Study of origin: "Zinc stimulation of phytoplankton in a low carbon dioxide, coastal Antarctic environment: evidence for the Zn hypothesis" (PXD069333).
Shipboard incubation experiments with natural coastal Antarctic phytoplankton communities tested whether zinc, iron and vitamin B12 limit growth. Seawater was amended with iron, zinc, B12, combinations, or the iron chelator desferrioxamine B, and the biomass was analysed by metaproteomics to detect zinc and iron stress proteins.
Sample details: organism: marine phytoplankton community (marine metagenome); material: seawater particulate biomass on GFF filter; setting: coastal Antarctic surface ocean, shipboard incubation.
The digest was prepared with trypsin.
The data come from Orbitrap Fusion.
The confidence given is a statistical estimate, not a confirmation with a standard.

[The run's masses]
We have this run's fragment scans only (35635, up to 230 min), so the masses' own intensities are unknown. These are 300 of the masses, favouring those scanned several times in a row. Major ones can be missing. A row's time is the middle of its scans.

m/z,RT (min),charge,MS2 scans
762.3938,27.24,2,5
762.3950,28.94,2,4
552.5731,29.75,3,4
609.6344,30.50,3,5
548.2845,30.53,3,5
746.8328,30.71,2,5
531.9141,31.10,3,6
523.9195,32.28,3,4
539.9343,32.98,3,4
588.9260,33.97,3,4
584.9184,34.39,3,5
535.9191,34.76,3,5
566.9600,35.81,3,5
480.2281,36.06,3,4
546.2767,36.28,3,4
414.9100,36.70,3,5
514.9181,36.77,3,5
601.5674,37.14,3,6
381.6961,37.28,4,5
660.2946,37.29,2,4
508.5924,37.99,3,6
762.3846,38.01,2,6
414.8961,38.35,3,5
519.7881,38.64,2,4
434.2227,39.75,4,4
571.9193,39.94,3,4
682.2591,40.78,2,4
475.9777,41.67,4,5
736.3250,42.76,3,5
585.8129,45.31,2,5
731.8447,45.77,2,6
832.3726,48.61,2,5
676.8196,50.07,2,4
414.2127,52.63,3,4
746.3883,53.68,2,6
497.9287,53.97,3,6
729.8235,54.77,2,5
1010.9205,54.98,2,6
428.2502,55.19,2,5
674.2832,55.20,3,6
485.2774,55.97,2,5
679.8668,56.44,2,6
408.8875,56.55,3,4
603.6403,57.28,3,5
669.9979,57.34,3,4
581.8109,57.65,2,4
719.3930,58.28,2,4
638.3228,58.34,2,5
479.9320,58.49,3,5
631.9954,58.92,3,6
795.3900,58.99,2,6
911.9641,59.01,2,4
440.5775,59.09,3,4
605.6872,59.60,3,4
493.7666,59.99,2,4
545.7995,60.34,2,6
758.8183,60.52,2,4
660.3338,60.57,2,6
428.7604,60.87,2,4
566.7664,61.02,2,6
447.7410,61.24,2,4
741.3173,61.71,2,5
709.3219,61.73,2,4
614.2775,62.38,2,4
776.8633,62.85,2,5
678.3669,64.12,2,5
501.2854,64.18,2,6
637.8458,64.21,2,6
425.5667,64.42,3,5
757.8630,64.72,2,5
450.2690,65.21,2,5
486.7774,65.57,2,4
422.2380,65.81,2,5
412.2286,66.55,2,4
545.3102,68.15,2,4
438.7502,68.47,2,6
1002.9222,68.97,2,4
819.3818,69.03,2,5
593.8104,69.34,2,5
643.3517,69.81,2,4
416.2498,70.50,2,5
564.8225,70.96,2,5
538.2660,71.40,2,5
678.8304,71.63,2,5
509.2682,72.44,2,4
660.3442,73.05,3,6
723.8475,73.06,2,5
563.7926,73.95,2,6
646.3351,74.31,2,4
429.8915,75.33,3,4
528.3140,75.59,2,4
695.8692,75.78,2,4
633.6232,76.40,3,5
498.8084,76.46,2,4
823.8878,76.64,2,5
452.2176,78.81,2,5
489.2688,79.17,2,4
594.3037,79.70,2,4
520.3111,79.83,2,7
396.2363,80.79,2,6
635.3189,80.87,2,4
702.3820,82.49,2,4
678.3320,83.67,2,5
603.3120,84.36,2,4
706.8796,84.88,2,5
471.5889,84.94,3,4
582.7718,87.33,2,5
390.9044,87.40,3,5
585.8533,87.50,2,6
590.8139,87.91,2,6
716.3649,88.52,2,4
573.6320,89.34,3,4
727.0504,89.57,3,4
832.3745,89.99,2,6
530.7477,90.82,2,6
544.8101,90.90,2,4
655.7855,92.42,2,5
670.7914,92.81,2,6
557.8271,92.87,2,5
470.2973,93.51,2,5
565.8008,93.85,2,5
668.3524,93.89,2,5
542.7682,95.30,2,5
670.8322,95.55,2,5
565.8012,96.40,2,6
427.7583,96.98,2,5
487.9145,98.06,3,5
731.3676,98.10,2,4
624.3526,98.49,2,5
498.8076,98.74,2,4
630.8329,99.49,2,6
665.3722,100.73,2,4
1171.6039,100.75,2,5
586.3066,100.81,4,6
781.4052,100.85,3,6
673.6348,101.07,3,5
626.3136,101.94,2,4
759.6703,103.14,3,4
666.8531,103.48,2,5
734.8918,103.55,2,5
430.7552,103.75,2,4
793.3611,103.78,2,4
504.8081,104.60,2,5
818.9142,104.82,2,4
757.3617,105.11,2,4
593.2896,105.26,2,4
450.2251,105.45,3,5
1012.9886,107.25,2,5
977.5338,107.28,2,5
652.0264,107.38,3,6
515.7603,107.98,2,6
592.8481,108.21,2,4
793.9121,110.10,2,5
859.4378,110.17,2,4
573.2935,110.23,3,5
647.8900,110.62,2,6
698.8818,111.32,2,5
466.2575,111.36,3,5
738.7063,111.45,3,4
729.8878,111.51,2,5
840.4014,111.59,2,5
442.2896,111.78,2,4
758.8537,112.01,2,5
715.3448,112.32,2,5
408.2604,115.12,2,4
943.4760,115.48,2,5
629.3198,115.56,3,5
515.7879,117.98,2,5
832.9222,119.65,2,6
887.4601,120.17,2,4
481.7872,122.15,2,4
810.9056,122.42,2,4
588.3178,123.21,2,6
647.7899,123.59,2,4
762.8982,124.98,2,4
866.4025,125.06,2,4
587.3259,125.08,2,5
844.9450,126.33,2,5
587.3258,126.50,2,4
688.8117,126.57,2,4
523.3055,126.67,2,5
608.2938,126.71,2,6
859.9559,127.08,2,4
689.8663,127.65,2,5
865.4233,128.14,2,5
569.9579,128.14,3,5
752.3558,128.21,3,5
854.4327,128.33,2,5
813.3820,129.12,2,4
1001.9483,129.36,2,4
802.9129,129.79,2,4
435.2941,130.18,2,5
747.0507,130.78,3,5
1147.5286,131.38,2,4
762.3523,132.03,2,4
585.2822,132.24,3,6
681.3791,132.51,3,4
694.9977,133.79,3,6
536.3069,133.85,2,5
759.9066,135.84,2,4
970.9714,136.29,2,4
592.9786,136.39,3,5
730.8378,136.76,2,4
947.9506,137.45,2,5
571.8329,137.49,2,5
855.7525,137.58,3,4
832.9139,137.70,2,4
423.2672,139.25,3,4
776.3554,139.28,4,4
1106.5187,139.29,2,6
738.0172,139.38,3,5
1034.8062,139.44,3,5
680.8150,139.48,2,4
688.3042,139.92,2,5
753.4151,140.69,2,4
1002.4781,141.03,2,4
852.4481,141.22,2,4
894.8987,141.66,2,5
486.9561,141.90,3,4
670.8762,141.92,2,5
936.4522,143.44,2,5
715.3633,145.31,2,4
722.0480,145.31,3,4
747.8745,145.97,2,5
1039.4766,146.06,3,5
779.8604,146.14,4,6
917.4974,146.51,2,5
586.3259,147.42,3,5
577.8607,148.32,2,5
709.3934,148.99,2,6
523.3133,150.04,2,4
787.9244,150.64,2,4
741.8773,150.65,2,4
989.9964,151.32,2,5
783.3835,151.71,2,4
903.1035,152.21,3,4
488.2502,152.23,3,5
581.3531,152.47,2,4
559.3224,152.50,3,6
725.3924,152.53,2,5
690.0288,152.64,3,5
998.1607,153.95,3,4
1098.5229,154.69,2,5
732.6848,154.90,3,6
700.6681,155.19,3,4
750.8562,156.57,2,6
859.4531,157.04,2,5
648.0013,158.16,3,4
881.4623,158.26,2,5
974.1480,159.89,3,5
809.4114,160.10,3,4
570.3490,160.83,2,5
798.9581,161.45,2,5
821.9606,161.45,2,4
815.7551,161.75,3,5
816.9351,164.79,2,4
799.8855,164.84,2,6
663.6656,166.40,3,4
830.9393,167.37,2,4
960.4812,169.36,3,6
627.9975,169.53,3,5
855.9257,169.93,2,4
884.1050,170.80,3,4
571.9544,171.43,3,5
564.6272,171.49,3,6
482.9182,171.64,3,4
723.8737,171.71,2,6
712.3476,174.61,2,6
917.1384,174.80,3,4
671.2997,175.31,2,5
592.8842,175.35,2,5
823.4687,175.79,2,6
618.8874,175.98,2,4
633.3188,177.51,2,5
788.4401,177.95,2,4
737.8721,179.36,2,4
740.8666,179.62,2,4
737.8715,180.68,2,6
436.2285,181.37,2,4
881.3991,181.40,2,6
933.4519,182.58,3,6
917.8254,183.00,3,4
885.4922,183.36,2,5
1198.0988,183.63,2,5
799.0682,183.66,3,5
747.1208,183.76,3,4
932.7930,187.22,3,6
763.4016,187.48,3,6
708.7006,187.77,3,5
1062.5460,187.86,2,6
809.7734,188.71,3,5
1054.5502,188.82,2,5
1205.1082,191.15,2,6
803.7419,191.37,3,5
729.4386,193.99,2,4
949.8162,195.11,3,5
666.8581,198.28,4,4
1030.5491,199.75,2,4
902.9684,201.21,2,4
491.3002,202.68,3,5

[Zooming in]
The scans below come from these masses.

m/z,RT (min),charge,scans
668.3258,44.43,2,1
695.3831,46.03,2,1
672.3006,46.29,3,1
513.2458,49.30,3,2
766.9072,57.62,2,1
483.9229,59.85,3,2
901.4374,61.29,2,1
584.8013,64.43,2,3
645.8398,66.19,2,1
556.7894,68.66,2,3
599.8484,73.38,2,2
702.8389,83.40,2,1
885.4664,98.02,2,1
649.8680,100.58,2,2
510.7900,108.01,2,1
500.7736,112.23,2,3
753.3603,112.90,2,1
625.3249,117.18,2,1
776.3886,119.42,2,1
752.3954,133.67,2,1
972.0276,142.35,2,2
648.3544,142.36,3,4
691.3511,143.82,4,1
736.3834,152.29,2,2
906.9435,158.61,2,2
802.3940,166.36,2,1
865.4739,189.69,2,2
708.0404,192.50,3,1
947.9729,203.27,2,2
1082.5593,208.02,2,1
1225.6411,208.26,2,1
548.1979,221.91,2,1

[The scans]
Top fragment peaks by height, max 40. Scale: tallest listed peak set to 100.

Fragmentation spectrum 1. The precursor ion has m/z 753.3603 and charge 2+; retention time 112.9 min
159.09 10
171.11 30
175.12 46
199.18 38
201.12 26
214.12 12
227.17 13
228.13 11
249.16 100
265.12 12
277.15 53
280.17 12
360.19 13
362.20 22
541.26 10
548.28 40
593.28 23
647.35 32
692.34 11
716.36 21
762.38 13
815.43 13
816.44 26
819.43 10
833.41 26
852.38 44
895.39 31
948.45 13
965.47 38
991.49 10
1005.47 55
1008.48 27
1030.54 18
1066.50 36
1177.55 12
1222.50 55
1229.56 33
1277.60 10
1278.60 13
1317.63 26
Peak assignments: none
Best hit: not identified

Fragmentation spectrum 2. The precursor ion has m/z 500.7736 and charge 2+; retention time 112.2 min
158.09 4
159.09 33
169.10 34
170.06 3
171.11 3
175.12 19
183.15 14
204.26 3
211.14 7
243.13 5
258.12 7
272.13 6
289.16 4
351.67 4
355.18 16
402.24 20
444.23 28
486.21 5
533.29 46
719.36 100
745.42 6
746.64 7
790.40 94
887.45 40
Peak assignments:
175.12,y1 +R
289.16,y2 +N
402.24,y3 +L
533.29,y4 +M
719.36,y5 +W
790.40,y6 +A
887.45,y7 +P
444.23,y7^2
211.14,b2 +IP
158.09,y1-17
272.13,y2-17
351.67,y5-17^2
183.15,a2
169.10,int PA
258.12,int AW
355.18,int PAW
486.21,int PAWM
159.09,imm W
Best hit: IPAWMLNR
Assignment confidence: high
Alternatives: n/a

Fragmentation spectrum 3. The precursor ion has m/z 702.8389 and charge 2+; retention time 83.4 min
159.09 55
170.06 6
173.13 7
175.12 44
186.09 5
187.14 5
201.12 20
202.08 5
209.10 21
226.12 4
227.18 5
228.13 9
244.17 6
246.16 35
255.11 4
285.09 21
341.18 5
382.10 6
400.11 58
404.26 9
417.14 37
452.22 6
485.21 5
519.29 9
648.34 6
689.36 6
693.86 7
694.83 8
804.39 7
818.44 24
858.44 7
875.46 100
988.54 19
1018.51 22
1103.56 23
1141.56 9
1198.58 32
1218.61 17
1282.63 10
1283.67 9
Peak assignments:
175.12,y1 +R
404.26,y3 +TK
519.29,y4 +D
648.34,y5 +E
818.44,y7 +GL
875.46,y8 +G
988.54,y9 +I
1103.56,y10 +D
1218.61,y11 +D
417.14,b3 +WDD
858.44,y8-17
228.13,int IGG
159.09,imm W
Best hit: WDDIGGLEDTKR
Assignment confidence: high
Alternatives: n/a

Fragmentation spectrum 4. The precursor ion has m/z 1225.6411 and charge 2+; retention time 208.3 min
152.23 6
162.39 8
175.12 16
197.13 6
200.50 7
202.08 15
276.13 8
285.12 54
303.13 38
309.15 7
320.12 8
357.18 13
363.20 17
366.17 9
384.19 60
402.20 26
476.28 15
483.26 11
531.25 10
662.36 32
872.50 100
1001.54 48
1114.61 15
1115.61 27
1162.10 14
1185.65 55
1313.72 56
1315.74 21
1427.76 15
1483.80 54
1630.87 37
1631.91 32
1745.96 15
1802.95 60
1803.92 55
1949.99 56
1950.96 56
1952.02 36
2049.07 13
Peak assignments:
175.12,y1 +R
363.20,y3 +TS
476.28,y4 +L
662.36,y5 +W
872.50,y7 +PI
1001.54,y8 +E
1114.61,y9 +L
1185.65,y10 +A
1313.72,y11 +Q
1483.80,y13 +GI
1630.87,y14 +F
1802.95,y16 +GD
1949.99,y17 +F
2049.07,y18 +V
202.08,b2 +SN
303.13,b3 +T
402.20,b4 +V
285.12,b3-18
384.19,b4-18
483.26,b5-18
320.12,int FGD
Best hit: SNTVVFGDFGIQALEPIWLTSR
Assignment confidence: high
Alternatives: n/a

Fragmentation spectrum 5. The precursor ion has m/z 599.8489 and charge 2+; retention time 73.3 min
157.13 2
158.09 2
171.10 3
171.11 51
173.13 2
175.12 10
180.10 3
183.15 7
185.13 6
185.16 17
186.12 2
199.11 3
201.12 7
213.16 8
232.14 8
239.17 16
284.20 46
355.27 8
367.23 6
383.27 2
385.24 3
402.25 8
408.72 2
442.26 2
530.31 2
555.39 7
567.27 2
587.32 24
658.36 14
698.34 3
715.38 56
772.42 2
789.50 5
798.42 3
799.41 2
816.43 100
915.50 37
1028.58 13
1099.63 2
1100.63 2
Peak assignments:
175.12,y1 +R
232.14,y2 +G
402.25,y4 +GI
587.32,y6 +AN
658.36,y7 +A
715.38,y8 +G
816.43,y9 +T
408.72,y9^2
915.50,y10 +V
1028.58,y11 +L
1099.63,y12 +A
171.11,b2 +VA
284.20,b3 +L
383.27,b4 +V
158.09,y1-17
798.42,y9-18
799.41,y9-17
355.27,a4
157.13,int AL-28
173.13,int VT-28
185.13,int AL
185.16,int LV-28
201.12,int VT
213.16,int LV
385.24,int ALVT
1100.63,y12 isotope
Best hit: VALVTGAANGIGR
Assignment confidence: high
Alternatives: n/a

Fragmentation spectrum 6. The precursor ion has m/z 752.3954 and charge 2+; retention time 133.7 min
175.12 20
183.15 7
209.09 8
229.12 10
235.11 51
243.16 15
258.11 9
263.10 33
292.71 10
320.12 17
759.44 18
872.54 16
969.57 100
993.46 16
Peak assignments:
175.12,y1 +R
759.44,y7
969.57,y9 +PI
263.10,b2 +DF
320.12,b3 +G
235.11,a2
Best hit: DFGSQPISEALIAR
Assignment confidence: fairly high
Alternatives: n/a

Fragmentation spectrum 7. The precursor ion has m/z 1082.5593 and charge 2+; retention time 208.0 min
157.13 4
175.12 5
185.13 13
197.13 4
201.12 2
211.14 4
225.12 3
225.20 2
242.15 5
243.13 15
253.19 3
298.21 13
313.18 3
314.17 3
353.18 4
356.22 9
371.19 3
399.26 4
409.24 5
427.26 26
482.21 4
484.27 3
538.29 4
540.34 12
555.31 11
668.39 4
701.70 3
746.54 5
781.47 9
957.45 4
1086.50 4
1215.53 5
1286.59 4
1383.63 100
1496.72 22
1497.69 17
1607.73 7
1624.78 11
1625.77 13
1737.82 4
Peak assignments:
175.12,y1 +R
482.21,y3 +FC[Carbamidomethyl]
957.45,y7
1086.50,y8 +E
1215.53,y9 +E
1286.59,y10 +A
1383.63,y11 +P
1496.72,y12 +L
1624.78,y13 +Q
185.13,b2 +AL
298.21,b3 +L
427.26,b4 +E
540.34,b5 +L
668.39,b6 +Q
781.47,b7 +L
1607.73,y13-17
409.24,b4-18
157.13,a2
399.26,a4
211.14,int LP
225.12,int LE-18
242.15,int LQ
243.13,int LE
353.18,int ELQ-18
356.22,int LLE
371.19,int ELQ
484.27,int LELQ
1625.77,y13 isotope
Best hit: ALLELQLPAEELYQAFC[Carbamidomethyl]R
Assignment confidence: high
Alternatives: n/a

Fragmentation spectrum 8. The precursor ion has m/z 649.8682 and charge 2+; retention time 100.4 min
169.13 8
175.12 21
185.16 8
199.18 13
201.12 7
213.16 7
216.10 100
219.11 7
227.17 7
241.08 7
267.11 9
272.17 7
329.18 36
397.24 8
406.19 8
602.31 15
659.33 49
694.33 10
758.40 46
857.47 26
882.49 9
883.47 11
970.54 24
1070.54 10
Peak assignments:
406.19,y4
602.31,y6 +PV
659.33,y7 +G
758.40,y8 +V
857.47,y9 +V
970.54,y10 +L
216.10,b2 +TN
329.18,b3 +I
185.16,int LV-28
199.18,int IL-28
213.16,int LV
227.17,int IL
Best hit: TNILVVGPVSGDK
Assignment confidence: high
Alternatives: n/a

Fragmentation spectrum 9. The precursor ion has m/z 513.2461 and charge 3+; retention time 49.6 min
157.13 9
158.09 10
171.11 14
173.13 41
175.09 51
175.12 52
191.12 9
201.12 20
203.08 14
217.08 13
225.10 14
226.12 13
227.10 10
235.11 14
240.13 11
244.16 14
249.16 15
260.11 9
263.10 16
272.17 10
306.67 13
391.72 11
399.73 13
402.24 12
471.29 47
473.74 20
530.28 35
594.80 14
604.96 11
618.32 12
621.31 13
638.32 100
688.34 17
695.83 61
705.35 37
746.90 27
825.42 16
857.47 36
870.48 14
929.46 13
Peak assignments:
175.12,y1 +R
402.24,y3 +VQ
473.74,y8^2
530.28,y9^2 +L
594.80,y10^2 +E
638.32,y11^2 +S
695.83,y12^2 +D
263.10,b2 +FD
158.09,y1-17
235.11,a2
Best hit: FDSELSGDREVQR
Assignment confidence: high
Alternatives: n/a

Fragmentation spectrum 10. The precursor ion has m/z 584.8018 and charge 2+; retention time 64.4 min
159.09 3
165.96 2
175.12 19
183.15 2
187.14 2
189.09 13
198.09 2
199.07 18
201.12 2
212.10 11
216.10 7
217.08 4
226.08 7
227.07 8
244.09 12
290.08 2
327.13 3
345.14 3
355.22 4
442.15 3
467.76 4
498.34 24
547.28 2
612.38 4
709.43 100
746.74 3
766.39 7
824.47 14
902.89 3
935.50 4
Peak assignments:
175.12,y1 +R
498.34,y4 +PLI
612.38,y5 +N
709.43,y6 +P
355.22,y6^2
824.47,y7 +D
217.08,b2 +DT
345.14,b3 +Q
935.50,y8-17
467.76,y8-18^2
199.07,b2-18
327.13,b3-18
442.15,b4-18
189.09,a2
212.10,int PN
216.10,int QD-28
244.09,int QD
Best hit: DTQDPNPLIR
Assignment confidence: high
Alternatives: n/a

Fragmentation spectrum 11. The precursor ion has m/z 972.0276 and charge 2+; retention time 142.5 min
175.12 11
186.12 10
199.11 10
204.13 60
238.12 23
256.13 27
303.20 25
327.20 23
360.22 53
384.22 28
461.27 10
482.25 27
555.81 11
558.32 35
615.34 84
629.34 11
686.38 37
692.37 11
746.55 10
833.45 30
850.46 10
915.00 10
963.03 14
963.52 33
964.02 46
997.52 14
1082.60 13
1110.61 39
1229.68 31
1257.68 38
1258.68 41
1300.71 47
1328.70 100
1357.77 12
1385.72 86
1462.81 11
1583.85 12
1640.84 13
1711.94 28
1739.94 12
Peak assignments:
204.13,y2 +GK
303.20,y3 +V
360.22,y4 +G
461.27,y5 +T
558.32,y6 +P
615.34,y7 +G
686.38,y8 +A
833.45,y9 +F
915.00,y18^2
482.25,b4
692.37,b6 +PI
850.46,b8 +AS
997.52,b9 +F
1110.61,b10 +I
555.81,b10^2
1257.68,b11 +F
629.34,b11^2
1328.70,b12 +A
1385.72,b13 +G
1583.85,b15 +PT
1640.84,b16 +G
1739.94,b17 +V
186.12,y2-18
1229.68,a11
1300.71,a12
963.03,p-18^2
963.52,p-17^2
199.11,int PT
238.12,int GPT-18
256.13,int GPT
964.02,p-17^2 isotope
1258.68,b11 isotope
Best hit: NPNRPIASFIFAGPTGVGK
Assignment confidence: high
Alternatives: n/a

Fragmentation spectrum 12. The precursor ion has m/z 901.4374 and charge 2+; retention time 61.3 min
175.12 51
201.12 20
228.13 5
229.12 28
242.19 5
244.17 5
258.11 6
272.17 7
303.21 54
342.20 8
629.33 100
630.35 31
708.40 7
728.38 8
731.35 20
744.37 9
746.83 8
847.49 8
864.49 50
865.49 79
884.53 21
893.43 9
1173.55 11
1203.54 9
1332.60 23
Peak assignments:
175.12,y1 +R
303.21,y2 +K
629.33,y5 +PND
744.37,y6 +D
1203.54,y10
1332.60,y11 +E
229.12,b2 +DL
342.20,b3 +I
728.38,b6 +KEE
1173.55,b10
201.12,a2
242.19,int IK
Best hit: DLIKEEC[Carbamidomethyl]GIDPNDKR
Assignment confidence: high
Alternatives: n/a

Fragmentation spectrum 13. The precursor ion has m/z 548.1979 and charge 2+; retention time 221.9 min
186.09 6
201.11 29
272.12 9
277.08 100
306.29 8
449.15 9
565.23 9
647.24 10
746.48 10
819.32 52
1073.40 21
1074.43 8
Peak assignments:
819.32,y7
277.08,b2 +M[Oxidation]E
Best hit: M[Oxidation]EDTEC[Carbamidomethyl]PTP
Assignment confidence: low
Alternatives: n/a

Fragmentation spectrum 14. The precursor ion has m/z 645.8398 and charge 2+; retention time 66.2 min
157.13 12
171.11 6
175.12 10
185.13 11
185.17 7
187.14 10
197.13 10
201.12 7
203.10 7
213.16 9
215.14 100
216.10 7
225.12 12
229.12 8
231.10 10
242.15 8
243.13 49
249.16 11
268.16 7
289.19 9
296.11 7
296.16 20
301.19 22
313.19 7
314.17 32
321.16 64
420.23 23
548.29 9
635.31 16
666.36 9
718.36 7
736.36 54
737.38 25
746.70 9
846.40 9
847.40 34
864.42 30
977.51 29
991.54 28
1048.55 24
Peak assignments:
321.16,y2 +C[Propionamide]K
420.23,y3 +V
548.29,y4 +Q
635.31,y5 +S
736.36,y6 +T
864.42,y7 +Q
977.51,y8 +L
1048.55,y9 +A
243.13,b2 +EL
314.17,b3 +A
718.36,y6-18
846.40,y7-18
847.40,y7-17
225.12,b2-18
296.16,b3-18
215.14,a2
157.13,int LA-28
185.13,int LA
216.10,int SQ
242.15,int LQ
313.19,int ALQ
Best hit: ELALQTSQVC[Propionamide]K
Assignment confidence: medium
Alternatives: n/a

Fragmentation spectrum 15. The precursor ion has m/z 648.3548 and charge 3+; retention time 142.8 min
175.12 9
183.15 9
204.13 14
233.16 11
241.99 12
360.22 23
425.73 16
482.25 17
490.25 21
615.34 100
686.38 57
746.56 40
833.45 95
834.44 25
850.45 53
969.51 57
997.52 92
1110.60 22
The same neutral mass as scan 11, in a different charge state and at about the same time. Recurring here: that scan's b8, b9, b10, y2, y4, y7, y8 and y9.
Peak assignments:
204.13,y2 +GK
360.22,y4 +GV
615.34,y7 +GPT
686.38,y8 +A
833.45,y9 +F
482.25,b4
850.45,b8
425.73,b8^2
997.52,b9 +F
1110.60,b10 +I
490.25,b9-18^2
Best hit: NPNRPIASFIFAGPTGVGK
Assignment confidence: fairly high
Alternatives: n/a

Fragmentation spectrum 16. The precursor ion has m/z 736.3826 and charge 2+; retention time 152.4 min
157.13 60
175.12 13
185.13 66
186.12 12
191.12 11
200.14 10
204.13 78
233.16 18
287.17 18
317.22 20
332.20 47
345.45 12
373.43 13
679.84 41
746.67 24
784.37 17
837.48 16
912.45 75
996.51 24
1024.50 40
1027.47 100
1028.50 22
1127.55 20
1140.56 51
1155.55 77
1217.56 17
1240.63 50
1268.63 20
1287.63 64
Peak assignments:
204.13,y2 +GK
317.22,y3 +L
1140.56,y11
1287.63,y12 +F
679.84,y13^2 +A
185.13,b2 +IA
332.20,b3 +F
1024.50,b10
1155.55,b11 +M
1268.63,b12 +L
186.12,y2-18
157.13,a2
996.51,a10
1127.55,a11
1240.63,a12
Best hit: IAFLDGNTAVMLGK with a sodium ion in place of a proton (+21.982 Da) (unlocalised)
Assignment confidence: fairly high
Alternatives: n/a

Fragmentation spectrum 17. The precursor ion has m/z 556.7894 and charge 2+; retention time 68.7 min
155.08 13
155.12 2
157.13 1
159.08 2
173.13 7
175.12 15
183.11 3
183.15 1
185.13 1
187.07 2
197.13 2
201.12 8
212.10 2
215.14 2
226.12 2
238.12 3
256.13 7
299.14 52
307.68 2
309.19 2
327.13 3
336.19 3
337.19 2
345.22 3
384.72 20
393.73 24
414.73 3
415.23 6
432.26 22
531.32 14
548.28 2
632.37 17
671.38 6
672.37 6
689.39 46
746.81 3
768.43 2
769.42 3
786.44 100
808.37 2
Peak assignments:
175.12,y1 +R
345.22,y3 +GI
432.26,y4 +S
531.32,y5 +V
632.37,y6 +T
689.39,y7 +G
786.44,y8 +P
393.73,y8^2
327.13,b2 +YY
415.23,y4-17
307.68,y6-18^2
671.38,y7-18
336.19,y7-18^2
768.43,y8-18
769.42,y8-17
384.72,y8-18^2
299.14,a2
548.28,p-17^2
155.08,int PG
159.08,int GT
173.13,int TV-28
183.11,int TV-18
201.12,int TV
238.12,int PGT-18
256.13,int PGT
Best hit: YYPGTVSGIR
Assignment confidence: high
Alternatives: n/a

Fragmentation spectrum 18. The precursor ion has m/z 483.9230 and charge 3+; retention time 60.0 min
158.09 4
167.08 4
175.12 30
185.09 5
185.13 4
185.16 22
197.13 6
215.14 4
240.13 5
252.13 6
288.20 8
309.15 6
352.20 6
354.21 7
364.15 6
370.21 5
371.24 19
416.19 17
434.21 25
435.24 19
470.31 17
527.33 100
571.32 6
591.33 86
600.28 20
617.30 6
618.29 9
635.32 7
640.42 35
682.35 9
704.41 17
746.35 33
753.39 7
Peak assignments:
175.12,y1 +R
288.20,y2 +L
435.24,y3 +M[Oxidation]
591.33,y5 +GV
704.41,y6 +I
167.08,b3^2 +KGM[Oxidation]
434.21,b4 +T
618.29,b6 +PS
746.35,b7 +Q
158.09,y1-17
371.24,y3-64
470.31,y4-64
527.33,y5-64
370.21,b4-64
416.19,b4-18
600.28,b6-18
682.35,b7-64
185.09,int PS
Best hit: KGM[Oxidation]TPSQIGVM[Oxidation]LR
Assignment confidence: high
Alternatives: n/a

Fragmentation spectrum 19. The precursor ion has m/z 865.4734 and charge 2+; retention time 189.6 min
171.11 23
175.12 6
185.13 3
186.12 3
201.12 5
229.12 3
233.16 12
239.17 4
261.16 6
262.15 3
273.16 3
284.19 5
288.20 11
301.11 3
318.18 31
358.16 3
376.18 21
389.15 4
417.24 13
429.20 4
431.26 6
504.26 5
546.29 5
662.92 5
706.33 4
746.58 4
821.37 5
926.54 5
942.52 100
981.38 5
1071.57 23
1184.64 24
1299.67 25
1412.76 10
Peak assignments:
175.12,y1 +R
417.24,y3 +E[Methyl]V
942.52,y8
1071.57,y9 +E
1184.64,y10 +L
1299.67,y11 +D
1412.76,y12 +L
171.11,b2 +AV
318.18,b3 +F
431.26,b4 +L
546.29,b5 +D
201.12,int TV
229.12,int LD
233.16,int FL-28
261.16,int FL
358.16,int DLE
376.18,int FLD
Best hit: AVFLDLEPTVIDE[Methyl]VR
Assignment confidence: medium
Alternatives: n/a

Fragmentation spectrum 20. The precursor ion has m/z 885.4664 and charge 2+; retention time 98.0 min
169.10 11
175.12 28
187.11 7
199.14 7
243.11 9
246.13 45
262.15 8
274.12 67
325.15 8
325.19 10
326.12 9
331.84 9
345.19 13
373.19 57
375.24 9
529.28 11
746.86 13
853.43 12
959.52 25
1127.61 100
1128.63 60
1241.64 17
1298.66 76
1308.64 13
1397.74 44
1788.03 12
Peak assignments:
175.12,y1 +R
262.15,y2 +S
375.24,y3 +L
959.52,y9
1127.61,y11 +PA
1241.64,y12 +N
1298.66,y13 +G
1397.74,y14 +V
274.12,b2 +C[Propionamide]V
373.19,b3 +V
529.28,b5 +VG
246.13,a2
345.19,a3
169.10,int PA
199.14,int VV
Best hit: C[Propionamide]VVVGNPANTNAAILSR
Assignment confidence: medium
Alternatives: n/a

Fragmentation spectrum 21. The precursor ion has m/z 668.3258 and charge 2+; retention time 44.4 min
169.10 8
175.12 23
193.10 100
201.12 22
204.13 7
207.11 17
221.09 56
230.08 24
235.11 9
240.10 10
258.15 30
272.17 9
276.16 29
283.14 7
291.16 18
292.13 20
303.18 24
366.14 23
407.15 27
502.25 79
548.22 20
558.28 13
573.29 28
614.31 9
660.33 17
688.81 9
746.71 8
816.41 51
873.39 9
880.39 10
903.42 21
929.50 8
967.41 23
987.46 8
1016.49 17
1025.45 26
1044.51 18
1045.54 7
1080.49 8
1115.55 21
Peak assignments:
276.16,y2 +EK
502.25,y4 +PE
573.29,y5 +A
816.41,y7 +DK
929.50,y8 +I
1044.51,y9 +D
1115.55,y10 +A
558.28,y10^2
221.09,b2 +GY
292.13,b3 +A
407.15,b4 +D
258.15,y2-18
193.10,a2
169.10,int AP
207.11,int YA-28
235.11,int YA
Best hit: GYADIDKAPEEK
Assignment confidence: high
Alternatives: n/a

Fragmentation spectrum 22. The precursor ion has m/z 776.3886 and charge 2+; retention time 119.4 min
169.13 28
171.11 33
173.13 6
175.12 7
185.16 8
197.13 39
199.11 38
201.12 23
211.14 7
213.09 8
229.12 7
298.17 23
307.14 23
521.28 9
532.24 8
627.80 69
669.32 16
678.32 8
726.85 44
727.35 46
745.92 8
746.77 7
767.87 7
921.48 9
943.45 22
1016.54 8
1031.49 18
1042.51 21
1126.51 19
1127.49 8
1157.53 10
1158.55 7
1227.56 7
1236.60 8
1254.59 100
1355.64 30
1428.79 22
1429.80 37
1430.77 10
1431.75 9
Peak assignments:
307.14,y2 +C[Carbamidomethyl]K
521.28,y4 +LT
943.45,y8
1042.51,y9 +V
1157.53,y10 +D
1254.59,y11 +P
627.80,y11^2
1355.64,y12 +T
678.32,y12^2
726.85,y13^2 +P
197.13,b2 +VP
298.17,b3 +T
1031.49,b10
669.32,y12-18^2
169.13,a2
767.87,p-17^2
171.11,int PT-28
199.11,int PT
213.09,int PD
727.35,y13^2 isotope
Best hit: VPTPDVSVVDLTC[Carbamidomethyl]K plus a sodium ion in place of a proton (+21.982 Da), site not determined
Assignment confidence: fairly high
Alternatives: n/a

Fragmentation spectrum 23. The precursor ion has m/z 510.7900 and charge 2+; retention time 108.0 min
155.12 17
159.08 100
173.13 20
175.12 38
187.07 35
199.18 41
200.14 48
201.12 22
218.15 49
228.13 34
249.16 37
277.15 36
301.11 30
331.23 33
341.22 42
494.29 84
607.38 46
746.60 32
Peak assignments:
218.15,y2 +AK
331.23,y3 +L
494.29,y4 +Y
607.38,y5 +L
187.07,b2 +GE
301.11,b3 +N
200.14,y2-18
201.12,y2-17
159.08,a2
228.13,int NL
249.16,int LY-28
277.15,int LY
341.22,int NLL
Best hit: GENLLYLAK
Assignment confidence: fairly high
Alternatives: n/a

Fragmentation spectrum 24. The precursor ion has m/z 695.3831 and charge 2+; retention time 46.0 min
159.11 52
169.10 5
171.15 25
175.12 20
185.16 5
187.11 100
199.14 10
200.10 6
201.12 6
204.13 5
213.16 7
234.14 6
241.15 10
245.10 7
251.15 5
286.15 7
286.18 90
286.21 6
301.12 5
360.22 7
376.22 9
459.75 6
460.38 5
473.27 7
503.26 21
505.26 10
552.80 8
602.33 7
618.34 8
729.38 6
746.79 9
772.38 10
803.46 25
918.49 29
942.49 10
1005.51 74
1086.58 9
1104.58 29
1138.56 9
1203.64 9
Peak assignments:
234.14,y2 +SK
376.22,y4 +AA
505.26,y5 +E
618.34,y6 +L
803.46,y8 +GK
918.49,y9 +N[Deamidated]
459.75,y9^2
1005.51,y10 +S
503.26,y10^2
1104.58,y11 +V
552.80,y11^2
1203.64,y12 +V
602.33,y12^2
187.11,b2 +SV
286.18,b3 +V
1086.58,y11-18
169.10,b2-18
159.11,a2
171.15,int VV-28
199.14,int VV
Best hit: SVVVSN[Deamidated]GKLEAASK
Assignment confidence: high
Alternatives: n/a

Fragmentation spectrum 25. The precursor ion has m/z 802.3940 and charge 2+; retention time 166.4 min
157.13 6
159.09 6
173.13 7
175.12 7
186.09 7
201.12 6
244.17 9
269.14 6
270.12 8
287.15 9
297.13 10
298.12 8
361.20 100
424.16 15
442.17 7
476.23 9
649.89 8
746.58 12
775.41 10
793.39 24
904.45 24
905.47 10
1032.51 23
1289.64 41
Peak assignments:
175.12,y1 +R
361.20,y2 +W
476.23,y3 +D
775.41,y6 +SLV
904.45,y7 +E
1032.51,y8 +Q
1289.64,y11 +GSL
297.13,b2-18
298.12,b2-17
442.17,b4-17
287.15,a2
793.39,p-18^2
173.13,int SL-28
201.12,int SL
159.09,imm W
Best hit: QWGSLQESLVDWR
Assignment confidence: high
Alternatives: n/a

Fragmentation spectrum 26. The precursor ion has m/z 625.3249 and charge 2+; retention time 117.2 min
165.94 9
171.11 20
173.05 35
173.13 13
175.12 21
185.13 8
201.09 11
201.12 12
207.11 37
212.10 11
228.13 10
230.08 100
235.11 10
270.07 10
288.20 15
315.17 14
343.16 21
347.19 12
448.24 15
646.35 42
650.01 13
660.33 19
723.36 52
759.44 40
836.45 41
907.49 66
Peak assignments:
347.19,y3 +AEK
448.24,y4 +T
723.36,y6 +FQ
836.45,y7 +L
907.49,y8 +A
173.05,b2 +DG
230.08,b3 +G
343.16,b4 +I
315.17,a4
171.11,int GI
185.13,int IA
201.09,int AE
228.13,int GGI
Best hit: DGGIALFQTAEK
Assignment confidence: high
Alternatives: n/a

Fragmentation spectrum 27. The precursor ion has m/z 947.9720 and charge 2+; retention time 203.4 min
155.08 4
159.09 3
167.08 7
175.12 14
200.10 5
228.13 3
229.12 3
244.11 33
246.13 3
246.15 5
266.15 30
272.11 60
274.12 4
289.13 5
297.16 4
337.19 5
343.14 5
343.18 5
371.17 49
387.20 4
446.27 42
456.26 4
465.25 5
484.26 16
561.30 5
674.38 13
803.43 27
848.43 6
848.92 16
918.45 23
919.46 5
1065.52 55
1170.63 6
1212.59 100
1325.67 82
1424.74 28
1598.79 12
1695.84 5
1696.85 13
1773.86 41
Peak assignments:
175.12,y1 +R
246.15,y2 +A
446.27,y4 +SI
561.30,y5 +D
674.38,y6 +L
803.43,y7 +E
918.45,y8 +D
1065.52,y9 +F
1212.59,y10 +F
1325.67,y11 +L
1424.74,y12 +V
1598.79,y13 +C[Propionamide]
1695.84,y14 +P
848.43,y14^2
919.46,y16^2 +AA
200.10,b3 +GAA
297.16,b4 +P
229.12,int LD
244.11,int PC[Propionamide]-28
246.13,int C[Propionamide]V-28
272.11,int PC[Propionamide]
274.12,int C[Propionamide]V
343.14,int APC[Propionamide]
371.17,int PC[Propionamide]V
484.26,int PC[Propionamide]VL
Best hit: GAAPC[Propionamide]VLFFDELDSIAR
Assignment confidence: fairly high
Alternatives: n/a

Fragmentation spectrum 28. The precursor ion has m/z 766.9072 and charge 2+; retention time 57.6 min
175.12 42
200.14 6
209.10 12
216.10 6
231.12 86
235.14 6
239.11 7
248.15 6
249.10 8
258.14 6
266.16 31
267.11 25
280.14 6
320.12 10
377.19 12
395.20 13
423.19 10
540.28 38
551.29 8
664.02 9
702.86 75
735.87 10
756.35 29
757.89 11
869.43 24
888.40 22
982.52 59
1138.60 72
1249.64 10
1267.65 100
Peak assignments:
175.12,y1 +R
540.28,y4 +TTY
756.35,y6 +TD
869.43,y7 +L
982.52,y8 +L
1138.60,y10 +GV
1267.65,y11 +E
702.86,y12^2 +H
266.16,b2 +KH
395.20,b3 +E
551.29,b5 +GV
1249.64,y11-18
248.15,b2-18
377.19,b3-18
757.89,p-18^2
239.11,int HE-28
249.10,int HE-18
267.11,int HE
Best hit: KHEGVLLTDTTYR
Assignment confidence: high
Alternatives: n/a

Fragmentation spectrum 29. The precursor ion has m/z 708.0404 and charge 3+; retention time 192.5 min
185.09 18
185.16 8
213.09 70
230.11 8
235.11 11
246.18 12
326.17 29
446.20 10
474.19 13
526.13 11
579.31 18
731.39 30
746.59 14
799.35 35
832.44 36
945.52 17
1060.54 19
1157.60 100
Peak assignments:
246.18,y2 +VK
731.39,y6
832.44,y7 +T
945.52,y8 +L
1060.54,y9 +D
1157.60,y10 +P
579.31,y10^2
326.17,b3-17
185.09,int PD-28
213.09,int PD
230.11,int TQ
235.11,int FS
Best hit: LTQGAFSFLPDLTDEQIVK
Assignment confidence: fairly high
Alternatives: n/a

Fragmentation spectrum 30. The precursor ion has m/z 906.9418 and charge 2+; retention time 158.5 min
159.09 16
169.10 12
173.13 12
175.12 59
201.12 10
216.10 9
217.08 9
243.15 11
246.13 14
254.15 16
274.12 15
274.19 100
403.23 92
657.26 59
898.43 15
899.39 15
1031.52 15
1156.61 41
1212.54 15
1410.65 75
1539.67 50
Peak assignments:
175.12,y1 +R
274.19,y2 +V
403.23,y3 +E
1156.61,y10
274.12,b2 +C[Carbamidomethyl]L
657.26,b5 +FVD[Cation:Na]
899.39,b7 +LE
1410.65,b12
246.13,a2
898.43,p-17^2
173.13,int TV-28
201.12,int TV
Best hit: C[Carbamidomethyl]LFVDLEPTVVDEVR with a sodium ion in place of a proton (+21.982 Da) (unlocalised)
Assignment confidence: low
Alternatives: n/a

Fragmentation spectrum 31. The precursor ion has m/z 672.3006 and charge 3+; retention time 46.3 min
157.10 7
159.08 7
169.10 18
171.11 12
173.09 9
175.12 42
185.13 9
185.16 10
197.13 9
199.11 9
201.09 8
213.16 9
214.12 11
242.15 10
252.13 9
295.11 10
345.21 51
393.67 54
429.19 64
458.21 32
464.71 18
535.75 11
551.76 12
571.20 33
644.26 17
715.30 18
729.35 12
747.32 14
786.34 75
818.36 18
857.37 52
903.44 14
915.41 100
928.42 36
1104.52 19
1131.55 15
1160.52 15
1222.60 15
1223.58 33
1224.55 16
Peak assignments:
345.21,y3 +PTK
747.32,y7
818.36,y8 +A
915.41,y9 +P
458.21,b4
644.26,b6 +AD
715.30,b7 +A
786.34,b8 +A
393.67,b8^2
857.37,b9 +A
429.19,b9^2
928.42,b10 +A
464.71,b10^2
169.10,int PA
171.11,int TP-28
173.09,int AT
199.11,int TP
214.12,int AAA
571.20,int PAGDDD
Best hit: DRDAADAAAAATPAGDDDPTK
Assignment confidence: high
Alternatives: n/a

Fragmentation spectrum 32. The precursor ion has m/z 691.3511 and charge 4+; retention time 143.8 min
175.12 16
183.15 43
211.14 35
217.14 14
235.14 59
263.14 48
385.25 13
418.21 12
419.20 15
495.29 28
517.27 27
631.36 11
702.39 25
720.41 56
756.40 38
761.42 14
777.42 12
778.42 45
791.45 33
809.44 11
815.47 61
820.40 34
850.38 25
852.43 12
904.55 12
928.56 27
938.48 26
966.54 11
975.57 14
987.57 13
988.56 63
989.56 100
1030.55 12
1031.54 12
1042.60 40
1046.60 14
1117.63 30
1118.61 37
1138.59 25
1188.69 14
Peak assignments:
175.12,y1 +R
385.25,y3 +PI
720.41,y6 +PTH
791.45,y7 +A
904.55,y8 +L
975.57,y9 +A
1046.60,y10 +A
1117.63,y11 +A
1188.69,y12 +A
850.38,b9-18
Best hit: AEHAASAETAYTAATQAAAALAPTHPIR
Assignment confidence: fairly high
Alternatives: n/a

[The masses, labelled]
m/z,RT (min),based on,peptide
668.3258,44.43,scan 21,GYADIDKAPEEK
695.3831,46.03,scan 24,SVVVSN[Deamidated]GKLEAASK
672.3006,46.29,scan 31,DRDAADAAAAATPAGDDDPTK
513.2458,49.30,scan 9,FDSELSGDREVQR
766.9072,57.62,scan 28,KHEGVLLTDTTYR
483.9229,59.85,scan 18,KGM[Oxidation]TPSQIGVM[Oxidation]LR
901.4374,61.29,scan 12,DLIKEEC[Carbamidomethyl]GIDPNDKR
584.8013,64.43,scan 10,DTQDPNPLIR
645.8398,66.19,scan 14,ELALQTSQVC[Propionamide]K (uncertain)
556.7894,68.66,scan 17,YYPGTVSGIR
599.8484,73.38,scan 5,VALVTGAANGIGR
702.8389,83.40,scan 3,WDDIGGLEDTKR
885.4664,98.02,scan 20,C[Propionamide]VVVGNPANTNAAILSR (uncertain)
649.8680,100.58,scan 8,TNILVVGPVSGDK
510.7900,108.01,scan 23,GENLLYLAK
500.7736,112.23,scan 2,IPAWMLNR
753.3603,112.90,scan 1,unlabelled
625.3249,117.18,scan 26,DGGIALFQTAEK
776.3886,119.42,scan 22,VPTPDVSVVDLTC[Carbamidomethyl]K with a sodium ion in place of a proton (+21.982 Da); the site is not settled
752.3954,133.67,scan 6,DFGSQPISEALIAR
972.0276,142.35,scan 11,NPNRPIASFIFAGPTGVGK
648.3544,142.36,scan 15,NPNRPIASFIFAGPTGVGK
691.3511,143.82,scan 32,AEHAASAETAYTAATQAAAALAPTHPIR
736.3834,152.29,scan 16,"IAFLDGNTAVMLGK plus a sodium ion in place of a proton (+21.982 Da), site not determined"
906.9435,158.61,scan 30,"C[Carbamidomethyl]LFVDLEPTVVDEVR and a sodium ion in place of a proton (+21.982 Da), position not fixed by the fragments (only a guess)"
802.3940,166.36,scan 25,QWGSLQESLVDWR
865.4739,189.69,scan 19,AVFLDLEPTVIDE[Methyl]VR (uncertain)
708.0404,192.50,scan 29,LTQGAFSFLPDLTDEQIVK
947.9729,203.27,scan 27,GAAPC[Propionamide]VLFFDELDSIAR
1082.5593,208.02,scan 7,ALLELQLPAEELYQAFC[Carbamidomethyl]R
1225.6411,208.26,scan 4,SNTVVFGDFGIQALEPIWLTSR
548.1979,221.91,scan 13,M[Oxidation]EDTEC[Carbamidomethyl]PTP (uncertain)